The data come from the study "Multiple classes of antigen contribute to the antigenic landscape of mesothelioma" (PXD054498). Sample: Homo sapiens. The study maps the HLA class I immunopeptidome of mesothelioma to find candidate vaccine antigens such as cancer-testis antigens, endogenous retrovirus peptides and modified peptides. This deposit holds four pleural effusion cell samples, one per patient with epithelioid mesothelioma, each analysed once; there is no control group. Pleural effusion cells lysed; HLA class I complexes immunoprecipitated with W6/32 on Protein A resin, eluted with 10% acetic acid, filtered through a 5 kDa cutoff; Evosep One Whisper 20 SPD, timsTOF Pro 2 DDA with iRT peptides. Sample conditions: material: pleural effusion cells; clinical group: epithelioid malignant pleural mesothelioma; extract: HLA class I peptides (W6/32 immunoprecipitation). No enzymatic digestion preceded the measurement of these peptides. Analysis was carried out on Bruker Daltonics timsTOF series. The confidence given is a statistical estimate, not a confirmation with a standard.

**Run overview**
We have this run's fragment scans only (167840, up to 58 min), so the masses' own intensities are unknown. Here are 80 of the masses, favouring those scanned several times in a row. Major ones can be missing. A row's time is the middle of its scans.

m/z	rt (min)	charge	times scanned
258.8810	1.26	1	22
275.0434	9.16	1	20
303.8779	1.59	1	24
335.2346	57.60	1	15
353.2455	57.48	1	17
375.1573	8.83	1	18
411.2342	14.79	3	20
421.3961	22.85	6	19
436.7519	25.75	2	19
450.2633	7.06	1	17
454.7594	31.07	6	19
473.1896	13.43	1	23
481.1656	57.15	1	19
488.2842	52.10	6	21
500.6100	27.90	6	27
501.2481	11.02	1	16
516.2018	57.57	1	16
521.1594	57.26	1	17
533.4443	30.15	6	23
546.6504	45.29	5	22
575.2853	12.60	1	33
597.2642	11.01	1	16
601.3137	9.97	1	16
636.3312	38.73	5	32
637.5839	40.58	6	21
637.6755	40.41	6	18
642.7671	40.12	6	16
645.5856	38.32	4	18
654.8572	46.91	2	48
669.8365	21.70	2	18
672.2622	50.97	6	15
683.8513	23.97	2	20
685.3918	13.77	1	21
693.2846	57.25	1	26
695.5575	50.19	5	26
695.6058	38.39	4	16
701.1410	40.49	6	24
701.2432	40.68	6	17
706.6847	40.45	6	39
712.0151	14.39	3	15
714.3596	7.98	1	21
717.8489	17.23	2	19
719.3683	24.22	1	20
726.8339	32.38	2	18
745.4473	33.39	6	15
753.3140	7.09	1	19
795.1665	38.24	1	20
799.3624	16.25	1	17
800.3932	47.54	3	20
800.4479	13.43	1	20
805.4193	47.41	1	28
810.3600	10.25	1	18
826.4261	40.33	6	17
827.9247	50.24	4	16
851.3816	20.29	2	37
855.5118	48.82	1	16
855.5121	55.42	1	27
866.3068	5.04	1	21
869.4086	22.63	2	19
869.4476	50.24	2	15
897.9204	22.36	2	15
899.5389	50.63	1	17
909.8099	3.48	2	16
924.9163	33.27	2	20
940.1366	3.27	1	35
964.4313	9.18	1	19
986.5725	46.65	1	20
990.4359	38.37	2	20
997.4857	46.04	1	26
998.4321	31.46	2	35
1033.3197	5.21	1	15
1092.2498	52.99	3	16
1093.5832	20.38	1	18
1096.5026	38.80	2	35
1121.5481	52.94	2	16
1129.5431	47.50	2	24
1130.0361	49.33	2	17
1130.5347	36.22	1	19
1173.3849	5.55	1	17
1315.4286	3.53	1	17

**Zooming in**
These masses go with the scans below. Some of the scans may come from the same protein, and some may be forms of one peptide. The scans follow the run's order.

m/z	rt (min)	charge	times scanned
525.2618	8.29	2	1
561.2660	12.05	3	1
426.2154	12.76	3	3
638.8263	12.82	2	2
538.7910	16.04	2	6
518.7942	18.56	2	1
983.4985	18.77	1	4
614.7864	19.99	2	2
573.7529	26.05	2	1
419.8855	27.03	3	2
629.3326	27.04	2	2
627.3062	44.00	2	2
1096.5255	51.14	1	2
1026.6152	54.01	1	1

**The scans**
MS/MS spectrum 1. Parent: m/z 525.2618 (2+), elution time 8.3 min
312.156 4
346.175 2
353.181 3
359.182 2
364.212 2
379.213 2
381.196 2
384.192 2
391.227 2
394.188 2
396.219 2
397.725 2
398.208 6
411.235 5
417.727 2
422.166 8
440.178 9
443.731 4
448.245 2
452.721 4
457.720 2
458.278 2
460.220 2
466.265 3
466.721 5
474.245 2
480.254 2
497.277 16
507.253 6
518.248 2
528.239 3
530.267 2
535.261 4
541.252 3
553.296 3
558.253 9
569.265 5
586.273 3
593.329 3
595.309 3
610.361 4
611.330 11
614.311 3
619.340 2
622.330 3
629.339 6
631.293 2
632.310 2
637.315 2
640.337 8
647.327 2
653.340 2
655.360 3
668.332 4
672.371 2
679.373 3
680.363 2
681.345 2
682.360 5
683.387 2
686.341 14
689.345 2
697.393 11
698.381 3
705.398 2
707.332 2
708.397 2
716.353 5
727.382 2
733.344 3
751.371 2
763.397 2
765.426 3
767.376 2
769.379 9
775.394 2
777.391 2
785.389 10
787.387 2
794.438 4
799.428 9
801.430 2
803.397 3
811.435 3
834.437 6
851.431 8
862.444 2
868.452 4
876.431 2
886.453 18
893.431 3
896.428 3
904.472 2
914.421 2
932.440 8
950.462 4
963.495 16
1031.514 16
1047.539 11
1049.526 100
Possible sequences:
- YSIKHSSEV [99%]
Fragment annotation: b3-H2O at 346.175, y8++ at 443.731, b8-H2O++ at 457.720, b8++ at 466.721, y5 at 558.253, b5-H2O at 611.330, b5 at 629.339, y6-H2O at 668.332, y6 at 686.341, b6 at 716.353, a7 at 775.394, b7-H2O at 785.389, y7 at 799.428, b7 at 803.397, y8-H2O at 868.452, y8 at 886.453, b8-H2O at 914.421, b8 at 932.440, prec at 1049.526

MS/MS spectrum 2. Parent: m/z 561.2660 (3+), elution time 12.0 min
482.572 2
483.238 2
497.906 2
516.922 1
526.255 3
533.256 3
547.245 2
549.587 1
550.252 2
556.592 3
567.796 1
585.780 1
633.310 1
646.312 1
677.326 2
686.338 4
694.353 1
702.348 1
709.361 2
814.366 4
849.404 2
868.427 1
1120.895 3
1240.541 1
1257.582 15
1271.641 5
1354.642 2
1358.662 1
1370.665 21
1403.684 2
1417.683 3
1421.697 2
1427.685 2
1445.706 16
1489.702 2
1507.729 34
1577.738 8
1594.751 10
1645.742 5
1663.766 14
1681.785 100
Possible sequences:
- SSHITRGEHRFHMS [99%]
Fragment annotation: b5 at 526.255, b11-NH3++ at 646.312, y5 at 677.326, y6 at 814.366, b8 at 868.427, y10-NH3 at 1240.541, y10 at 1257.582, y11 at 1370.665, b12-H2O at 1427.685, b12 at 1445.706, y12-H2O at 1489.702, y12 at 1507.729, y13-NH3 at 1577.738, y13 at 1594.751, prec at 1681.785

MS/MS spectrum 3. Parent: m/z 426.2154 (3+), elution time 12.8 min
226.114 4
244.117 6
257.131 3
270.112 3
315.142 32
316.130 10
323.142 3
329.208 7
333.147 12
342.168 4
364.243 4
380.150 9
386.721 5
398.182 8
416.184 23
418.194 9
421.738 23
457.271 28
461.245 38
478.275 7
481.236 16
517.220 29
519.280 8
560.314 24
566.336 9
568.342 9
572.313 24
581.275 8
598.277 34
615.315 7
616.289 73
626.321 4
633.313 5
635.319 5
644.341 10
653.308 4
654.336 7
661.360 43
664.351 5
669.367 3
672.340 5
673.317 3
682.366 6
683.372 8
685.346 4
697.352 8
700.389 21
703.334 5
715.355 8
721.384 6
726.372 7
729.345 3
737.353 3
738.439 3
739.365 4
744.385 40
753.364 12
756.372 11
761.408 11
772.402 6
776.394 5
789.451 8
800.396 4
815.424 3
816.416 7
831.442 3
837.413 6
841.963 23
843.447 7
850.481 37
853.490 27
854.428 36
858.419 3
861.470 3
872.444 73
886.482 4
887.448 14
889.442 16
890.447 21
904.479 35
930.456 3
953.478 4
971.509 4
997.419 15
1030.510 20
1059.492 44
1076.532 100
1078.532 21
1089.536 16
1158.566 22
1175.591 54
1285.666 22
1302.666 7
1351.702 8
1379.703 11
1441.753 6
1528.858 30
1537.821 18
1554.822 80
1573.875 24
Possible sequences:
- TVGDDKTVKQW [90%]
Fragment annotation: y2-H2O at 315.142, y2-NH3 at 316.130, y2 at 333.147, y6-NH3++ at 386.721, int(TVKQ) at 457.271, y3 at 461.245, y4 at 560.314, b6-H2O at 598.277, b6 at 616.289, y5-NH3 at 644.341, y5 at 661.360, y6 at 789.451, y7-H2O at 886.482, y7-NH3 at 887.448, y7 at 904.479, y9-NH3 at 1059.492, y9 at 1076.532, y10-NH3 at 1158.566, y10 at 1175.591

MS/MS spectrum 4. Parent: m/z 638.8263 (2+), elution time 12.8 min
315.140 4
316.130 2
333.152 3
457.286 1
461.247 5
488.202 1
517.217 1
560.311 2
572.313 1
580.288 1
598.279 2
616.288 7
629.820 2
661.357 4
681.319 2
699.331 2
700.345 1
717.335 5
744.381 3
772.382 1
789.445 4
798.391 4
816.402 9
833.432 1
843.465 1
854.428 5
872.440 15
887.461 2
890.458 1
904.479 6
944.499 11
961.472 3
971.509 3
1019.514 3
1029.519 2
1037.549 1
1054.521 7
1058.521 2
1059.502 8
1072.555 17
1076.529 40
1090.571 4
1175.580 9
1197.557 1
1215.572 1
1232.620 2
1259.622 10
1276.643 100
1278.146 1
The same neutral mass as scan 3, at another charge and at about the same time. The peaks in common include scan 3's y2, y3, y4, y5, y6, y7, y9 and y10.
Possible sequences:
- TVGDDKTVKQW [99%]
Fragment annotation: y2-H2O at 315.140, y2-NH3 at 316.130, y2 at 333.152, y3 at 461.247, y4 at 560.311, b6-H2O at 598.279, b6 at 616.288, prec-H2O++ at 629.820, y5 at 661.357, b7-H2O at 699.331, b7-H2O isotope at 700.345, b7 at 717.335, y6 at 789.445, b8-H2O at 798.391, b8 at 816.402, y7-NH3 at 887.461, y7 at 904.479, b9 at 944.499, y8 at 1019.514, y9-H2O at 1058.521, y9-NH3 at 1059.502, b10 at 1072.555, y9 at 1076.529, y10 at 1175.580, prec at 1276.643

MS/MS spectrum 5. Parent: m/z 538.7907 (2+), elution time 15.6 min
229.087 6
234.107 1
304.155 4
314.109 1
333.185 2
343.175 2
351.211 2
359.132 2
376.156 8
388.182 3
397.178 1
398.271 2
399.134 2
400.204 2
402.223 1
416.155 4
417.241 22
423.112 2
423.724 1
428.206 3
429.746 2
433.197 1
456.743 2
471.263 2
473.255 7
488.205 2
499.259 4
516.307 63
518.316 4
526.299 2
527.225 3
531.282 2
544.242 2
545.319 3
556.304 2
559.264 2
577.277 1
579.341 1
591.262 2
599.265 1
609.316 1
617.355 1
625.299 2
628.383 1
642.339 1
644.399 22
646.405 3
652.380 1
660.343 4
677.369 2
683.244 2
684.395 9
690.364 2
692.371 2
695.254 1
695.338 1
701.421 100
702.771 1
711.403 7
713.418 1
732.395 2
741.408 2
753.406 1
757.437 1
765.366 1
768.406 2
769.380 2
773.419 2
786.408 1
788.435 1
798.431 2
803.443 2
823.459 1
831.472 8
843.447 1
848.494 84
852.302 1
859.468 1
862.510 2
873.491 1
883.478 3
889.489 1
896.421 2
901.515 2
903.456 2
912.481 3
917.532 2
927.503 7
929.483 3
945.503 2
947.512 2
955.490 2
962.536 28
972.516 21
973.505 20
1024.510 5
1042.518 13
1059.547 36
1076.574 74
Possible sequences:
- NNFGKVLER [99%]
Fragment annotation: b2 at 229.087, y2 at 304.155, int(FGK) at 333.185, y6++ at 351.211, b3-NH3 at 359.132, b3 at 376.156, int(GKVL) at 398.271, y3-NH3 at 400.204, b4-NH3 at 416.155, y3 at 417.241, b4 at 433.197, y8-NH3++ at 473.255, y4 at 516.307, b5-NH3 at 544.242, b6-H2O at 642.339, y5 at 644.399, b6 at 660.343, y6-NH3 at 684.395, y6 at 701.421, b7 at 773.419, y7-NH3 at 831.472, y7 at 848.494, y8-NH3 at 945.503, y8 at 962.536, prec at 1076.574

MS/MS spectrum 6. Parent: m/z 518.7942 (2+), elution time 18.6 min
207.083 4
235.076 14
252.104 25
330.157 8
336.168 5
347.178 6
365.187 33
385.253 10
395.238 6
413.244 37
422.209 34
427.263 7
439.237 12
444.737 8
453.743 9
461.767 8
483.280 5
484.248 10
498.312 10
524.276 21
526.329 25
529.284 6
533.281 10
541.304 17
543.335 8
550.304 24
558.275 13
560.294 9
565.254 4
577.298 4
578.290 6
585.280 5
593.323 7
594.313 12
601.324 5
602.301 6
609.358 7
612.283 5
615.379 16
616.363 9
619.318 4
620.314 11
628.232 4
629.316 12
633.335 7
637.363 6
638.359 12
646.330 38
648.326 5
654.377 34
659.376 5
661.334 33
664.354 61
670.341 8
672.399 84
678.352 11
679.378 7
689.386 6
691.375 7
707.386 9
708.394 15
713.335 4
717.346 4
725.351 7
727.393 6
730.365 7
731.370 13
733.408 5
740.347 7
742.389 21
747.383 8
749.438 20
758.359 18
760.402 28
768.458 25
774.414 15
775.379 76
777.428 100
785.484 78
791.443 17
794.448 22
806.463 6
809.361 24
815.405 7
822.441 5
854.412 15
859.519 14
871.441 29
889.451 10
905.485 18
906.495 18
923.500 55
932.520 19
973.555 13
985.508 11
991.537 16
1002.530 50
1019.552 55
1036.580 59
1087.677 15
Possible sequences:
- NHLGKNLQL [99%]
Fragment annotation: b2-NH3 at 235.076, b2 at 252.104, b3-H2O at 347.178, b3 at 365.187, int(LGKN) at 413.244, b4 at 422.209, b8-NH3++ at 444.737, y8++ at 461.767, b5-NH3 at 533.281, b5 at 550.304, y5 at 615.379, b6-H2O at 646.330, b6 at 664.354, y6 at 672.399, a7 at 749.438, b7-NH3 at 760.402, y7-NH3 at 768.458, b7 at 777.428, y7 at 785.484, b8 at 905.485, b8 isotope at 906.495, prec at 1036.580

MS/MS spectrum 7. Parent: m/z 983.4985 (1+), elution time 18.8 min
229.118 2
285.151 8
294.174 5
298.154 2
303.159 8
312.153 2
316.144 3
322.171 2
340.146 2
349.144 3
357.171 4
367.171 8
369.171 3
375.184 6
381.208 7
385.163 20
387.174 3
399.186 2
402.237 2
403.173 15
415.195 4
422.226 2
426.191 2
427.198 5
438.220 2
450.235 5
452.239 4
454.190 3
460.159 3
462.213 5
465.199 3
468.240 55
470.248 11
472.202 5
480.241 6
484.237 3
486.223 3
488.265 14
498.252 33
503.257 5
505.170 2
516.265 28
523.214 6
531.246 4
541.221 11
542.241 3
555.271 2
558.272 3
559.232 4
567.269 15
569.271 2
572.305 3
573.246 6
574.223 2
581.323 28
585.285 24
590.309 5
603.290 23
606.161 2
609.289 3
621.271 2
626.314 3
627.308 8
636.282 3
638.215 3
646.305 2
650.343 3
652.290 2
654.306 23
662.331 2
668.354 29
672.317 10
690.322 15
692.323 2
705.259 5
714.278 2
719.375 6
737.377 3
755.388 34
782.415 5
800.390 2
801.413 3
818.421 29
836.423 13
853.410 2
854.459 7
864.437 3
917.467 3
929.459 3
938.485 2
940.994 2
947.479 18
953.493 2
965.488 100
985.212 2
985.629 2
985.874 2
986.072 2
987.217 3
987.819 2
Possible sequences:
- EVSSISSKF [99%]
Fragment annotation: b2 at 229.118, int(SSK-H2O) at 285.151, y2 at 294.174, int(SSK) at 303.159, b3 at 316.144, a4 at 375.184, y3 at 381.208, b4-H2O at 385.163, b4 at 403.173, y4-H2O at 450.235, y4 at 468.240, a5 at 488.265, b5-H2O at 498.252, b5 at 516.265, y5 at 581.323, b6-H2O at 585.285, b6 at 603.290, y6-H2O at 650.343, a7 at 662.331, y6 at 668.354, b7-H2O at 672.317, b7 at 690.322, y7-H2O at 737.377, y7 at 755.388, b8-H2O at 800.390, b8-NH3 at 801.413, b8 at 818.421, y8-H2O at 836.423, y8 at 854.459, prec-H2O at 965.488

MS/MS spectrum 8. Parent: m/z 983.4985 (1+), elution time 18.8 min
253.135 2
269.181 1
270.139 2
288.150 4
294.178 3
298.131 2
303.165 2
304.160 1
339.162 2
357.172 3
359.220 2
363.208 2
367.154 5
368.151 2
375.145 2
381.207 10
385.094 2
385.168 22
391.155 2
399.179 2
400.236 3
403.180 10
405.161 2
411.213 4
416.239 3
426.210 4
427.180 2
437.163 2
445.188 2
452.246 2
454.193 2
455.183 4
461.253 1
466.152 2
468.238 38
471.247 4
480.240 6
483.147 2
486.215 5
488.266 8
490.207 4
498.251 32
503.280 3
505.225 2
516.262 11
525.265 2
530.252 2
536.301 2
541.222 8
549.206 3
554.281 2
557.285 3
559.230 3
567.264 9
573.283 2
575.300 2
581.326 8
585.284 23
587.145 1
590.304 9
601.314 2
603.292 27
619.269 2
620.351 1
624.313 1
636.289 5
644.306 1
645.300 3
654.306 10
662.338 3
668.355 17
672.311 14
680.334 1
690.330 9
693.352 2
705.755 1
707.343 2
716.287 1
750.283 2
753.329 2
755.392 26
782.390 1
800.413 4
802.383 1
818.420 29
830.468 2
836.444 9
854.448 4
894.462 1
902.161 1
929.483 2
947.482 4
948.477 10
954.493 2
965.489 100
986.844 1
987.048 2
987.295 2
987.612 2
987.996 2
Same precursor as scan 7 and at about the same time. Recurring here: scan 7's b8, y2, y3, y4, y5, y6, y7 and y8.
Possible sequences:
- EVSSISSKF [99%]
Fragment annotation: a3 at 288.150, y2 at 294.178, int(SSK) at 303.165, y3 at 381.207, b4-H2O at 385.168, b4 at 403.180, y4 at 468.238, a5 at 488.266, b5-H2O at 498.251, b5 at 516.262, a6 at 575.300, y5 at 581.326, b6-H2O at 585.284, b6 at 603.292, a7 at 662.338, y6 at 668.355, b7-H2O at 672.311, b7 at 690.330, y7 at 755.392, b8-H2O at 800.413, b8 at 818.420, y8-H2O at 836.444, y8 at 854.448, prec-H2O at 965.489

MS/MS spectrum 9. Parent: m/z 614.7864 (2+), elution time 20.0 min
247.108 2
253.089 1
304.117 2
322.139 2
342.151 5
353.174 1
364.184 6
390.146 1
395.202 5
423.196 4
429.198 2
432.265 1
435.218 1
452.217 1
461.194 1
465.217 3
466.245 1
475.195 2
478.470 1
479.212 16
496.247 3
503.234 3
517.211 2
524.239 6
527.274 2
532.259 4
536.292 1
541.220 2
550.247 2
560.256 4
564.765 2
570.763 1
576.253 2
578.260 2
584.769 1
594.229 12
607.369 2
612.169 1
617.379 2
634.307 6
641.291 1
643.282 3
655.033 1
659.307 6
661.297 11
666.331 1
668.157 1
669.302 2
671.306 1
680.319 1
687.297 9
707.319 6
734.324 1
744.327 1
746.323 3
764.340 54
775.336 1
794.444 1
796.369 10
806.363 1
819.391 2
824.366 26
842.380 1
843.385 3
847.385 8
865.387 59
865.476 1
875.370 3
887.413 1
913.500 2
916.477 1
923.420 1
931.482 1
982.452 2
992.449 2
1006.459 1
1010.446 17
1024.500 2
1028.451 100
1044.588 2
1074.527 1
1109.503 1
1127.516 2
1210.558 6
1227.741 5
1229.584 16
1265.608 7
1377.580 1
Possible sequences:
- TVYTGIDHHW [99%]
Fragment annotation: int(DH) at 253.089, int(YTG) at 322.139, y2 at 342.151, b3 at 364.184, int(DHH) at 390.146, int(GIDH) at 423.196, int(YTGI) at 435.218, y3-H2O at 461.194, y3 at 479.212, int(IDHH) at 503.234, y4 at 594.229, y5 at 707.319, y6-H2O at 746.323, y6 at 764.340, y7-H2O at 847.385, y7 at 865.387, b8 at 887.413, b9-H2O at 1006.459, y8-H2O at 1010.446, y8 at 1028.451, y9-H2O at 1109.503, y9 at 1127.516

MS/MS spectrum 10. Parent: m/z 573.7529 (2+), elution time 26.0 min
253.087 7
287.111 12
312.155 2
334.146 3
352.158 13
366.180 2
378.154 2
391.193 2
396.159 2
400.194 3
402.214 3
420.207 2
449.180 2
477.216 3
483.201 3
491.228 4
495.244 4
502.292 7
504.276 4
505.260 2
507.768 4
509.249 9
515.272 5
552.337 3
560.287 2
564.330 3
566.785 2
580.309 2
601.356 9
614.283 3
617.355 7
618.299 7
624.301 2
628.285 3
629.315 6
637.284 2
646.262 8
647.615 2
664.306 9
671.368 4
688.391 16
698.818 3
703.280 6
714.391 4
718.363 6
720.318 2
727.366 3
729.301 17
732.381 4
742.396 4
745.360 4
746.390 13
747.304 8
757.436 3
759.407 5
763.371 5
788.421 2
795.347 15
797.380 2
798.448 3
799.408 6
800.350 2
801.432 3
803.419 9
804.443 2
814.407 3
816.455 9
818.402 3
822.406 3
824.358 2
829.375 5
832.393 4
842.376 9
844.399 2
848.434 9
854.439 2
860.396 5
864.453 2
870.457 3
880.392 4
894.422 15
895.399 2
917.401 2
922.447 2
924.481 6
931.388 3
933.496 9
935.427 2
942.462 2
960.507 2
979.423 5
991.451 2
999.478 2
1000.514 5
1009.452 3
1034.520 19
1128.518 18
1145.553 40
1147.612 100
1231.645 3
Possible sequences:
- DHVMYTIHM [99%]
Fragment annotation: b2 at 253.087, y2 at 287.111, b3-H2O at 334.146, b3 at 352.158, int(MYT) at 396.159, y3 at 400.194, b4 at 483.201, b5 at 646.262, y5 at 664.306, b6-H2O at 729.301, b6 at 747.304, y6 at 795.347, a7 at 832.393, b7-H2O at 842.376, b7 at 860.396, y7 at 894.422, b8-H2O at 979.423

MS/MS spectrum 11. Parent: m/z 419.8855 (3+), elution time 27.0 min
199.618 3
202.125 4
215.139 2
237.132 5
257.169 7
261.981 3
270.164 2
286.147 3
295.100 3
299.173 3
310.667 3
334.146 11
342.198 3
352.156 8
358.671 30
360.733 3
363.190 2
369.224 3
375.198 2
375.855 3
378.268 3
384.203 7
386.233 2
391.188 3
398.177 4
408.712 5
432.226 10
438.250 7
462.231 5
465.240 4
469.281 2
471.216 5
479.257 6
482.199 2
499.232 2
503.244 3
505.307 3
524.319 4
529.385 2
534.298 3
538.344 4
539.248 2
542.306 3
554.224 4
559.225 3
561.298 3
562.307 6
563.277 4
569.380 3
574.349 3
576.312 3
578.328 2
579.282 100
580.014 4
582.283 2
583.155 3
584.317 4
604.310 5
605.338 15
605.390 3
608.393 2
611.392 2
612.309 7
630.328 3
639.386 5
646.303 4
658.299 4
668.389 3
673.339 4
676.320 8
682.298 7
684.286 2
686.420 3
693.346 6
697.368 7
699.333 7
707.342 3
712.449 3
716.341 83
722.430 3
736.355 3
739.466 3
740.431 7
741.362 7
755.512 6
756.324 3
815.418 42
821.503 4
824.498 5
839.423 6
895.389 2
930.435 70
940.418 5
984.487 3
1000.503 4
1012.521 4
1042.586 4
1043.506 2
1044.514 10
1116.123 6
Possible sequences:
- TLIDVHFEQR [95%]
Fragment annotation: b2 at 215.139, int(VH) at 237.132, y2-NH3 at 286.147, int(LID) at 342.198, int(DVH) at 352.156, y5++ at 358.671, int(VHF) at 384.203, y3 at 432.226, int(IDVH) at 465.240, int(DVHF) at 499.232, b5-H2O at 524.319, b5 at 542.306, y4-H2O at 561.298, y4 at 579.282, y5-NH3 at 699.333, y5 at 716.341, y6 at 815.418, y7 at 930.435, y8 at 1043.506

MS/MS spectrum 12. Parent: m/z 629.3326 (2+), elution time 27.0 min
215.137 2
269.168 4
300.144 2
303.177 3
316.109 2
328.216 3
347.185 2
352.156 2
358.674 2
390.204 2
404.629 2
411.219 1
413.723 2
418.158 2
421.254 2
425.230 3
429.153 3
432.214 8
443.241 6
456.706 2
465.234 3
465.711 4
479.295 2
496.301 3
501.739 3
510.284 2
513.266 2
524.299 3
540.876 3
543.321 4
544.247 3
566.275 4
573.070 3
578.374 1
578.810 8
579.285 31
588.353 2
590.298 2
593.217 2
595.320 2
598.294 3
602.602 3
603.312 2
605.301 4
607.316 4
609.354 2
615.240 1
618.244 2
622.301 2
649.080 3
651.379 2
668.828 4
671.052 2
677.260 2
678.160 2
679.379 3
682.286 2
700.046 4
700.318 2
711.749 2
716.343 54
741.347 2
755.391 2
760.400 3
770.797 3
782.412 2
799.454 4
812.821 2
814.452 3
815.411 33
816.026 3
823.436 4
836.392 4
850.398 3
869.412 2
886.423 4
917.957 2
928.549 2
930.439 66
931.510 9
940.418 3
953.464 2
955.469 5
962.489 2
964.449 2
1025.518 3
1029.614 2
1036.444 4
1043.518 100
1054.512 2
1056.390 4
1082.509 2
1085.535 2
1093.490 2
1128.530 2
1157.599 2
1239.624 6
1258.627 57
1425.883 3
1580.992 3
Same neutral mass as scan 11, at another charge and at about the same time. The peaks in common include scan 11's b2, y4, y5, y5++, y6, y7 and y8.
Possible sequences:
- TLIDVHFEQR [99%]
Fragment annotation: b2 at 215.137, y2 at 303.177, b3 at 328.216, int(DVH) at 352.156, y5++ at 358.674, b7++ at 413.723, b4-H2O at 425.230, y3 at 432.214, b4 at 443.241, y7-H2O++ at 456.706, y7++ at 465.711, y8-H2O++ at 513.266, b5-H2O at 524.299, y9++ at 578.810, y4 at 579.285, a6 at 651.379, b6 at 679.379, y5 at 716.343, y6 at 815.411, y7 at 930.439, b8 at 955.469, y8-H2O at 1025.518, y8 at 1043.518

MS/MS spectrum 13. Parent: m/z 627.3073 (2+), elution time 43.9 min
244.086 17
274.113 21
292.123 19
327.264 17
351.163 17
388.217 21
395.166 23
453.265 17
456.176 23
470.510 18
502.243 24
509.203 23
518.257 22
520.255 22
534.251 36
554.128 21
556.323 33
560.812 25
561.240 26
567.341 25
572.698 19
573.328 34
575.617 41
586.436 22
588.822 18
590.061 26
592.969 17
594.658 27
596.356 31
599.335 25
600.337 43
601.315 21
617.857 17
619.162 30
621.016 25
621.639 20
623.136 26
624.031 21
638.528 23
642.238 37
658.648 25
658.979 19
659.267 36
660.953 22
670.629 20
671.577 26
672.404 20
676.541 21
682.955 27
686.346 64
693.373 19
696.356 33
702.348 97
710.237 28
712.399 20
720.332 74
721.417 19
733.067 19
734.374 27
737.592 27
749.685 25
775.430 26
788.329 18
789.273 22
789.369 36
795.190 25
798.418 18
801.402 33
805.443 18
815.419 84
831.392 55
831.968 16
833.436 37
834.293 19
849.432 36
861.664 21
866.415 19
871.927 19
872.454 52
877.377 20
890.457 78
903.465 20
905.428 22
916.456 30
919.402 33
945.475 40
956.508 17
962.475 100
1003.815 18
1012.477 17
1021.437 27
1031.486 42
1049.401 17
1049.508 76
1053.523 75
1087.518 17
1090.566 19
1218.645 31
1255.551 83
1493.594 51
Possible sequences:
- EAYDKLLESW [99%]
Fragment annotation: y2-H2O at 274.113, y2 at 292.123, y6++ at 388.217, y8-H2O++ at 518.257, y4 at 534.251, b6-H2O at 702.348, y6 at 775.430, a7 at 805.443, b7-H2O at 815.419, b7 at 833.436, y7-H2O at 872.454, y7 at 890.457, b8 at 962.475, b9-H2O at 1031.486, b9 at 1049.508, y8 at 1053.523

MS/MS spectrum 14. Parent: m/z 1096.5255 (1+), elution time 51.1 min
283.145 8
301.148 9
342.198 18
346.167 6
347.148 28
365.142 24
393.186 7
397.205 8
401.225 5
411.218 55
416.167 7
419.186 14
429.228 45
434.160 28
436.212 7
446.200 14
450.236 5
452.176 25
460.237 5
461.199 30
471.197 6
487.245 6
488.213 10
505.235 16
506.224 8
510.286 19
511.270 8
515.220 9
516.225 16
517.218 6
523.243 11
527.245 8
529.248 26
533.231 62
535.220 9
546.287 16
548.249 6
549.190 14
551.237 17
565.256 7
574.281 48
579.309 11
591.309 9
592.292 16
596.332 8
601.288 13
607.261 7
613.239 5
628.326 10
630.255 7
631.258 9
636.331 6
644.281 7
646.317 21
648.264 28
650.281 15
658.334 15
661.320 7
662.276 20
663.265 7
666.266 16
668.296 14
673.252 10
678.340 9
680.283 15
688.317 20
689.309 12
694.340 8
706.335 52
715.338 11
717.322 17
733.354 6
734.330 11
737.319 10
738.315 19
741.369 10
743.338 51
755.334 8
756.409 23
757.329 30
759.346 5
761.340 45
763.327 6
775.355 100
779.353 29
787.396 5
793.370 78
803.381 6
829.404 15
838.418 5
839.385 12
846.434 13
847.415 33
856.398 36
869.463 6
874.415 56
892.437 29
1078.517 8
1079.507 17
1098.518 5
Possible sequences:
- DLISYNSVW [99%]
Fragment annotation: int(NSV) at 301.148, b3 at 342.198, int(SYN) at 365.142, b4-H2O at 411.218, b4 at 429.228, int(SYNS) at 452.176, y4-NH3 at 488.213, y4 at 505.235, b5-H2O at 574.281, b5 at 592.292, y5-H2O at 650.281, y5 at 668.296, a6 at 678.340, b6-H2O at 688.317, b6-NH3 at 689.309, b6 at 706.335, y6-H2O at 737.319, y6-NH3 at 738.315, y6 at 755.334, b7-H2O at 775.355, b7 at 793.370, b8-H2O at 874.415, b8 at 892.437, prec-H2O at 1078.517, prec-NH3 at 1079.507

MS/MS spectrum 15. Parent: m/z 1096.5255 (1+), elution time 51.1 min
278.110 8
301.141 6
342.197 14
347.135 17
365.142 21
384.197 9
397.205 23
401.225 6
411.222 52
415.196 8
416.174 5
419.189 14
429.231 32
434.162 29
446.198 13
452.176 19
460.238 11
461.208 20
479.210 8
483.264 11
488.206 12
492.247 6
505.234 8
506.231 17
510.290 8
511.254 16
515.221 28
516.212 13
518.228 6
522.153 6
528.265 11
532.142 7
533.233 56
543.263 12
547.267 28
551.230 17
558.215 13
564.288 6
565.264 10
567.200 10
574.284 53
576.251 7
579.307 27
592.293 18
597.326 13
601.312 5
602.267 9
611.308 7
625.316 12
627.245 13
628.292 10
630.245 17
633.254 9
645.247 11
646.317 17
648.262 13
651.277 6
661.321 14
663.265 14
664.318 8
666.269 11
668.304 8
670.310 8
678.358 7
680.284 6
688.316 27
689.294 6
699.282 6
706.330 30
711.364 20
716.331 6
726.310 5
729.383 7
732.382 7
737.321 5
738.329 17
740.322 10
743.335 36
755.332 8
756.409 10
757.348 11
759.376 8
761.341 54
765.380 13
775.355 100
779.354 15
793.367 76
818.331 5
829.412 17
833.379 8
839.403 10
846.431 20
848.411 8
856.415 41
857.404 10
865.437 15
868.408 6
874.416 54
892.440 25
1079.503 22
The same precursor as scan 14 and at about the same time. Recurring here: scan 14's b4, b5, b6, b7, b8, y4, y5 and y6.
Possible sequences:
- DLISYNSVW [99%]
Fragment annotation: b3 at 342.197, int(SYN-H2O) at 347.135, int(SYN) at 365.142, b4-H2O at 411.222, b4 at 429.231, int(SYNS) at 452.176, y4-NH3 at 488.206, y4 at 505.234, b5-H2O at 574.284, b5 at 592.293, y5-NH3 at 651.277, y5 at 668.304, b6-H2O at 688.316, b6-NH3 at 689.294, b6 at 706.330, y6-H2O at 737.321, y6-NH3 at 738.329, y6 at 755.332, a7 at 765.380, b7-H2O at 775.355, b7 at 793.367, y7 at 868.408, b8-H2O at 874.416, b8 at 892.440, prec-NH3 at 1079.503

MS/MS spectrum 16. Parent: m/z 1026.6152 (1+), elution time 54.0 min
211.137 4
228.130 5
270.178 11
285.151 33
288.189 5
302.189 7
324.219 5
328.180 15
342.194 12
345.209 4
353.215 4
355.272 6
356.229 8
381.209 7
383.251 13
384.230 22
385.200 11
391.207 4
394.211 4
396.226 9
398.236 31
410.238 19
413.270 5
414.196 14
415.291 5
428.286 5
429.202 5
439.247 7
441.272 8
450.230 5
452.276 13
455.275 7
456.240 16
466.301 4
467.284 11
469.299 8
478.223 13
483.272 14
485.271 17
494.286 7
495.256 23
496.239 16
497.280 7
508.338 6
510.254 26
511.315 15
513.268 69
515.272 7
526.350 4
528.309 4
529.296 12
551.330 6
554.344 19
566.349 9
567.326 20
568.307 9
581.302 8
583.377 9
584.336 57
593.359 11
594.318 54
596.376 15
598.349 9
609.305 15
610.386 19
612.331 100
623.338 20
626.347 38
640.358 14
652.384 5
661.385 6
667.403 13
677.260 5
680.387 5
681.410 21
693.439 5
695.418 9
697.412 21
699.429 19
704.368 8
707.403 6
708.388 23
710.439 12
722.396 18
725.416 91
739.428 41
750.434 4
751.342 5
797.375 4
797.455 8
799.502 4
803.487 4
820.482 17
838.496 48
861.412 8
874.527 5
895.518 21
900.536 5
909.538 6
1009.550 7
Possible sequences:
- EVVQGVLLGL [99%]
Fragment annotation: int(GVL) at 270.178, int(VQG) at 285.151, b3 at 328.180, int(QGVL) at 398.236, y4 at 415.291, b4 at 456.240, a5 at 485.271, b5-H2O at 495.256, b5-NH3 at 496.239, b5 at 513.268, a6 at 584.336, b6-H2O at 594.318, b6 at 612.331, a7 at 697.412, y7 at 699.429, b7-H2O at 707.403, b7-NH3 at 708.388, b7 at 725.416, b8-H2O at 820.482, b8 at 838.496, b9 at 895.518

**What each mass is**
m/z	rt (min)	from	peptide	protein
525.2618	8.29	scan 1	YSIKHSSEV	XPO4
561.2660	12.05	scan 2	SSHITRGEHRFHMS	IKZF1
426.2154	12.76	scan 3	TVGDDKTVKQW	DCAF13
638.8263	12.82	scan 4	TVGDDKTVKQW	DCAF13
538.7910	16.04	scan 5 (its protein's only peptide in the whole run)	NNFGKVLER	VAMP5 (rests on one peptide)
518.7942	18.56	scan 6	NHLGKNLQL	EIF3H
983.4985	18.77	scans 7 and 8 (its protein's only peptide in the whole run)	EVSSISSKF	CD2AP (rests on one peptide)
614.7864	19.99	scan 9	TVYTGIDHHW	DCAF13
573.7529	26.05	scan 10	DHVMYTIHM	IKZF1 (or a close relative)
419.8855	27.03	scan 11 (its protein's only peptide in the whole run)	TLIDVHFEQR	TNNT1 (rests on one peptide)
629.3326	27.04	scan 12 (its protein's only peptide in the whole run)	TLIDVHFEQR	TNNT1 (rests on one peptide)
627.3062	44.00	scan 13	EAYDKLLESW	XPO4
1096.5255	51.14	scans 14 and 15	DLISYNSVW	CCNDBP1
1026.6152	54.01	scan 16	EVVQGVLLGL	EIF3H

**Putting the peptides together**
- Scans 1 and 13: 2 peptides of Exportin-4 (XPO4, Q9C0E2). These scans cover residues 401-410 and 568-576 of its 1151 residues.
- Scans 2 and 10: 2 peptides of DNA-binding protein Ikaros (IKZF1, Q13422). These scans cover residues 473-481 and 506-519 of its 519 residues. 1 of the peptides could also come from a close relative.
- Scans 3, 4 and 9: 2 peptides of DDB1- and CUL4-associated factor 13 (DCAF13, Q9NV06). These scans cover residues 126-136 and 157-166 of its 445 residues.
- Scans 6 and 16: 2 peptides of Eukaryotic translation initiation factor 3 subunit H (EIF3H, O15372). These scans cover residues 61-70 and 237-245 of its 352 residues.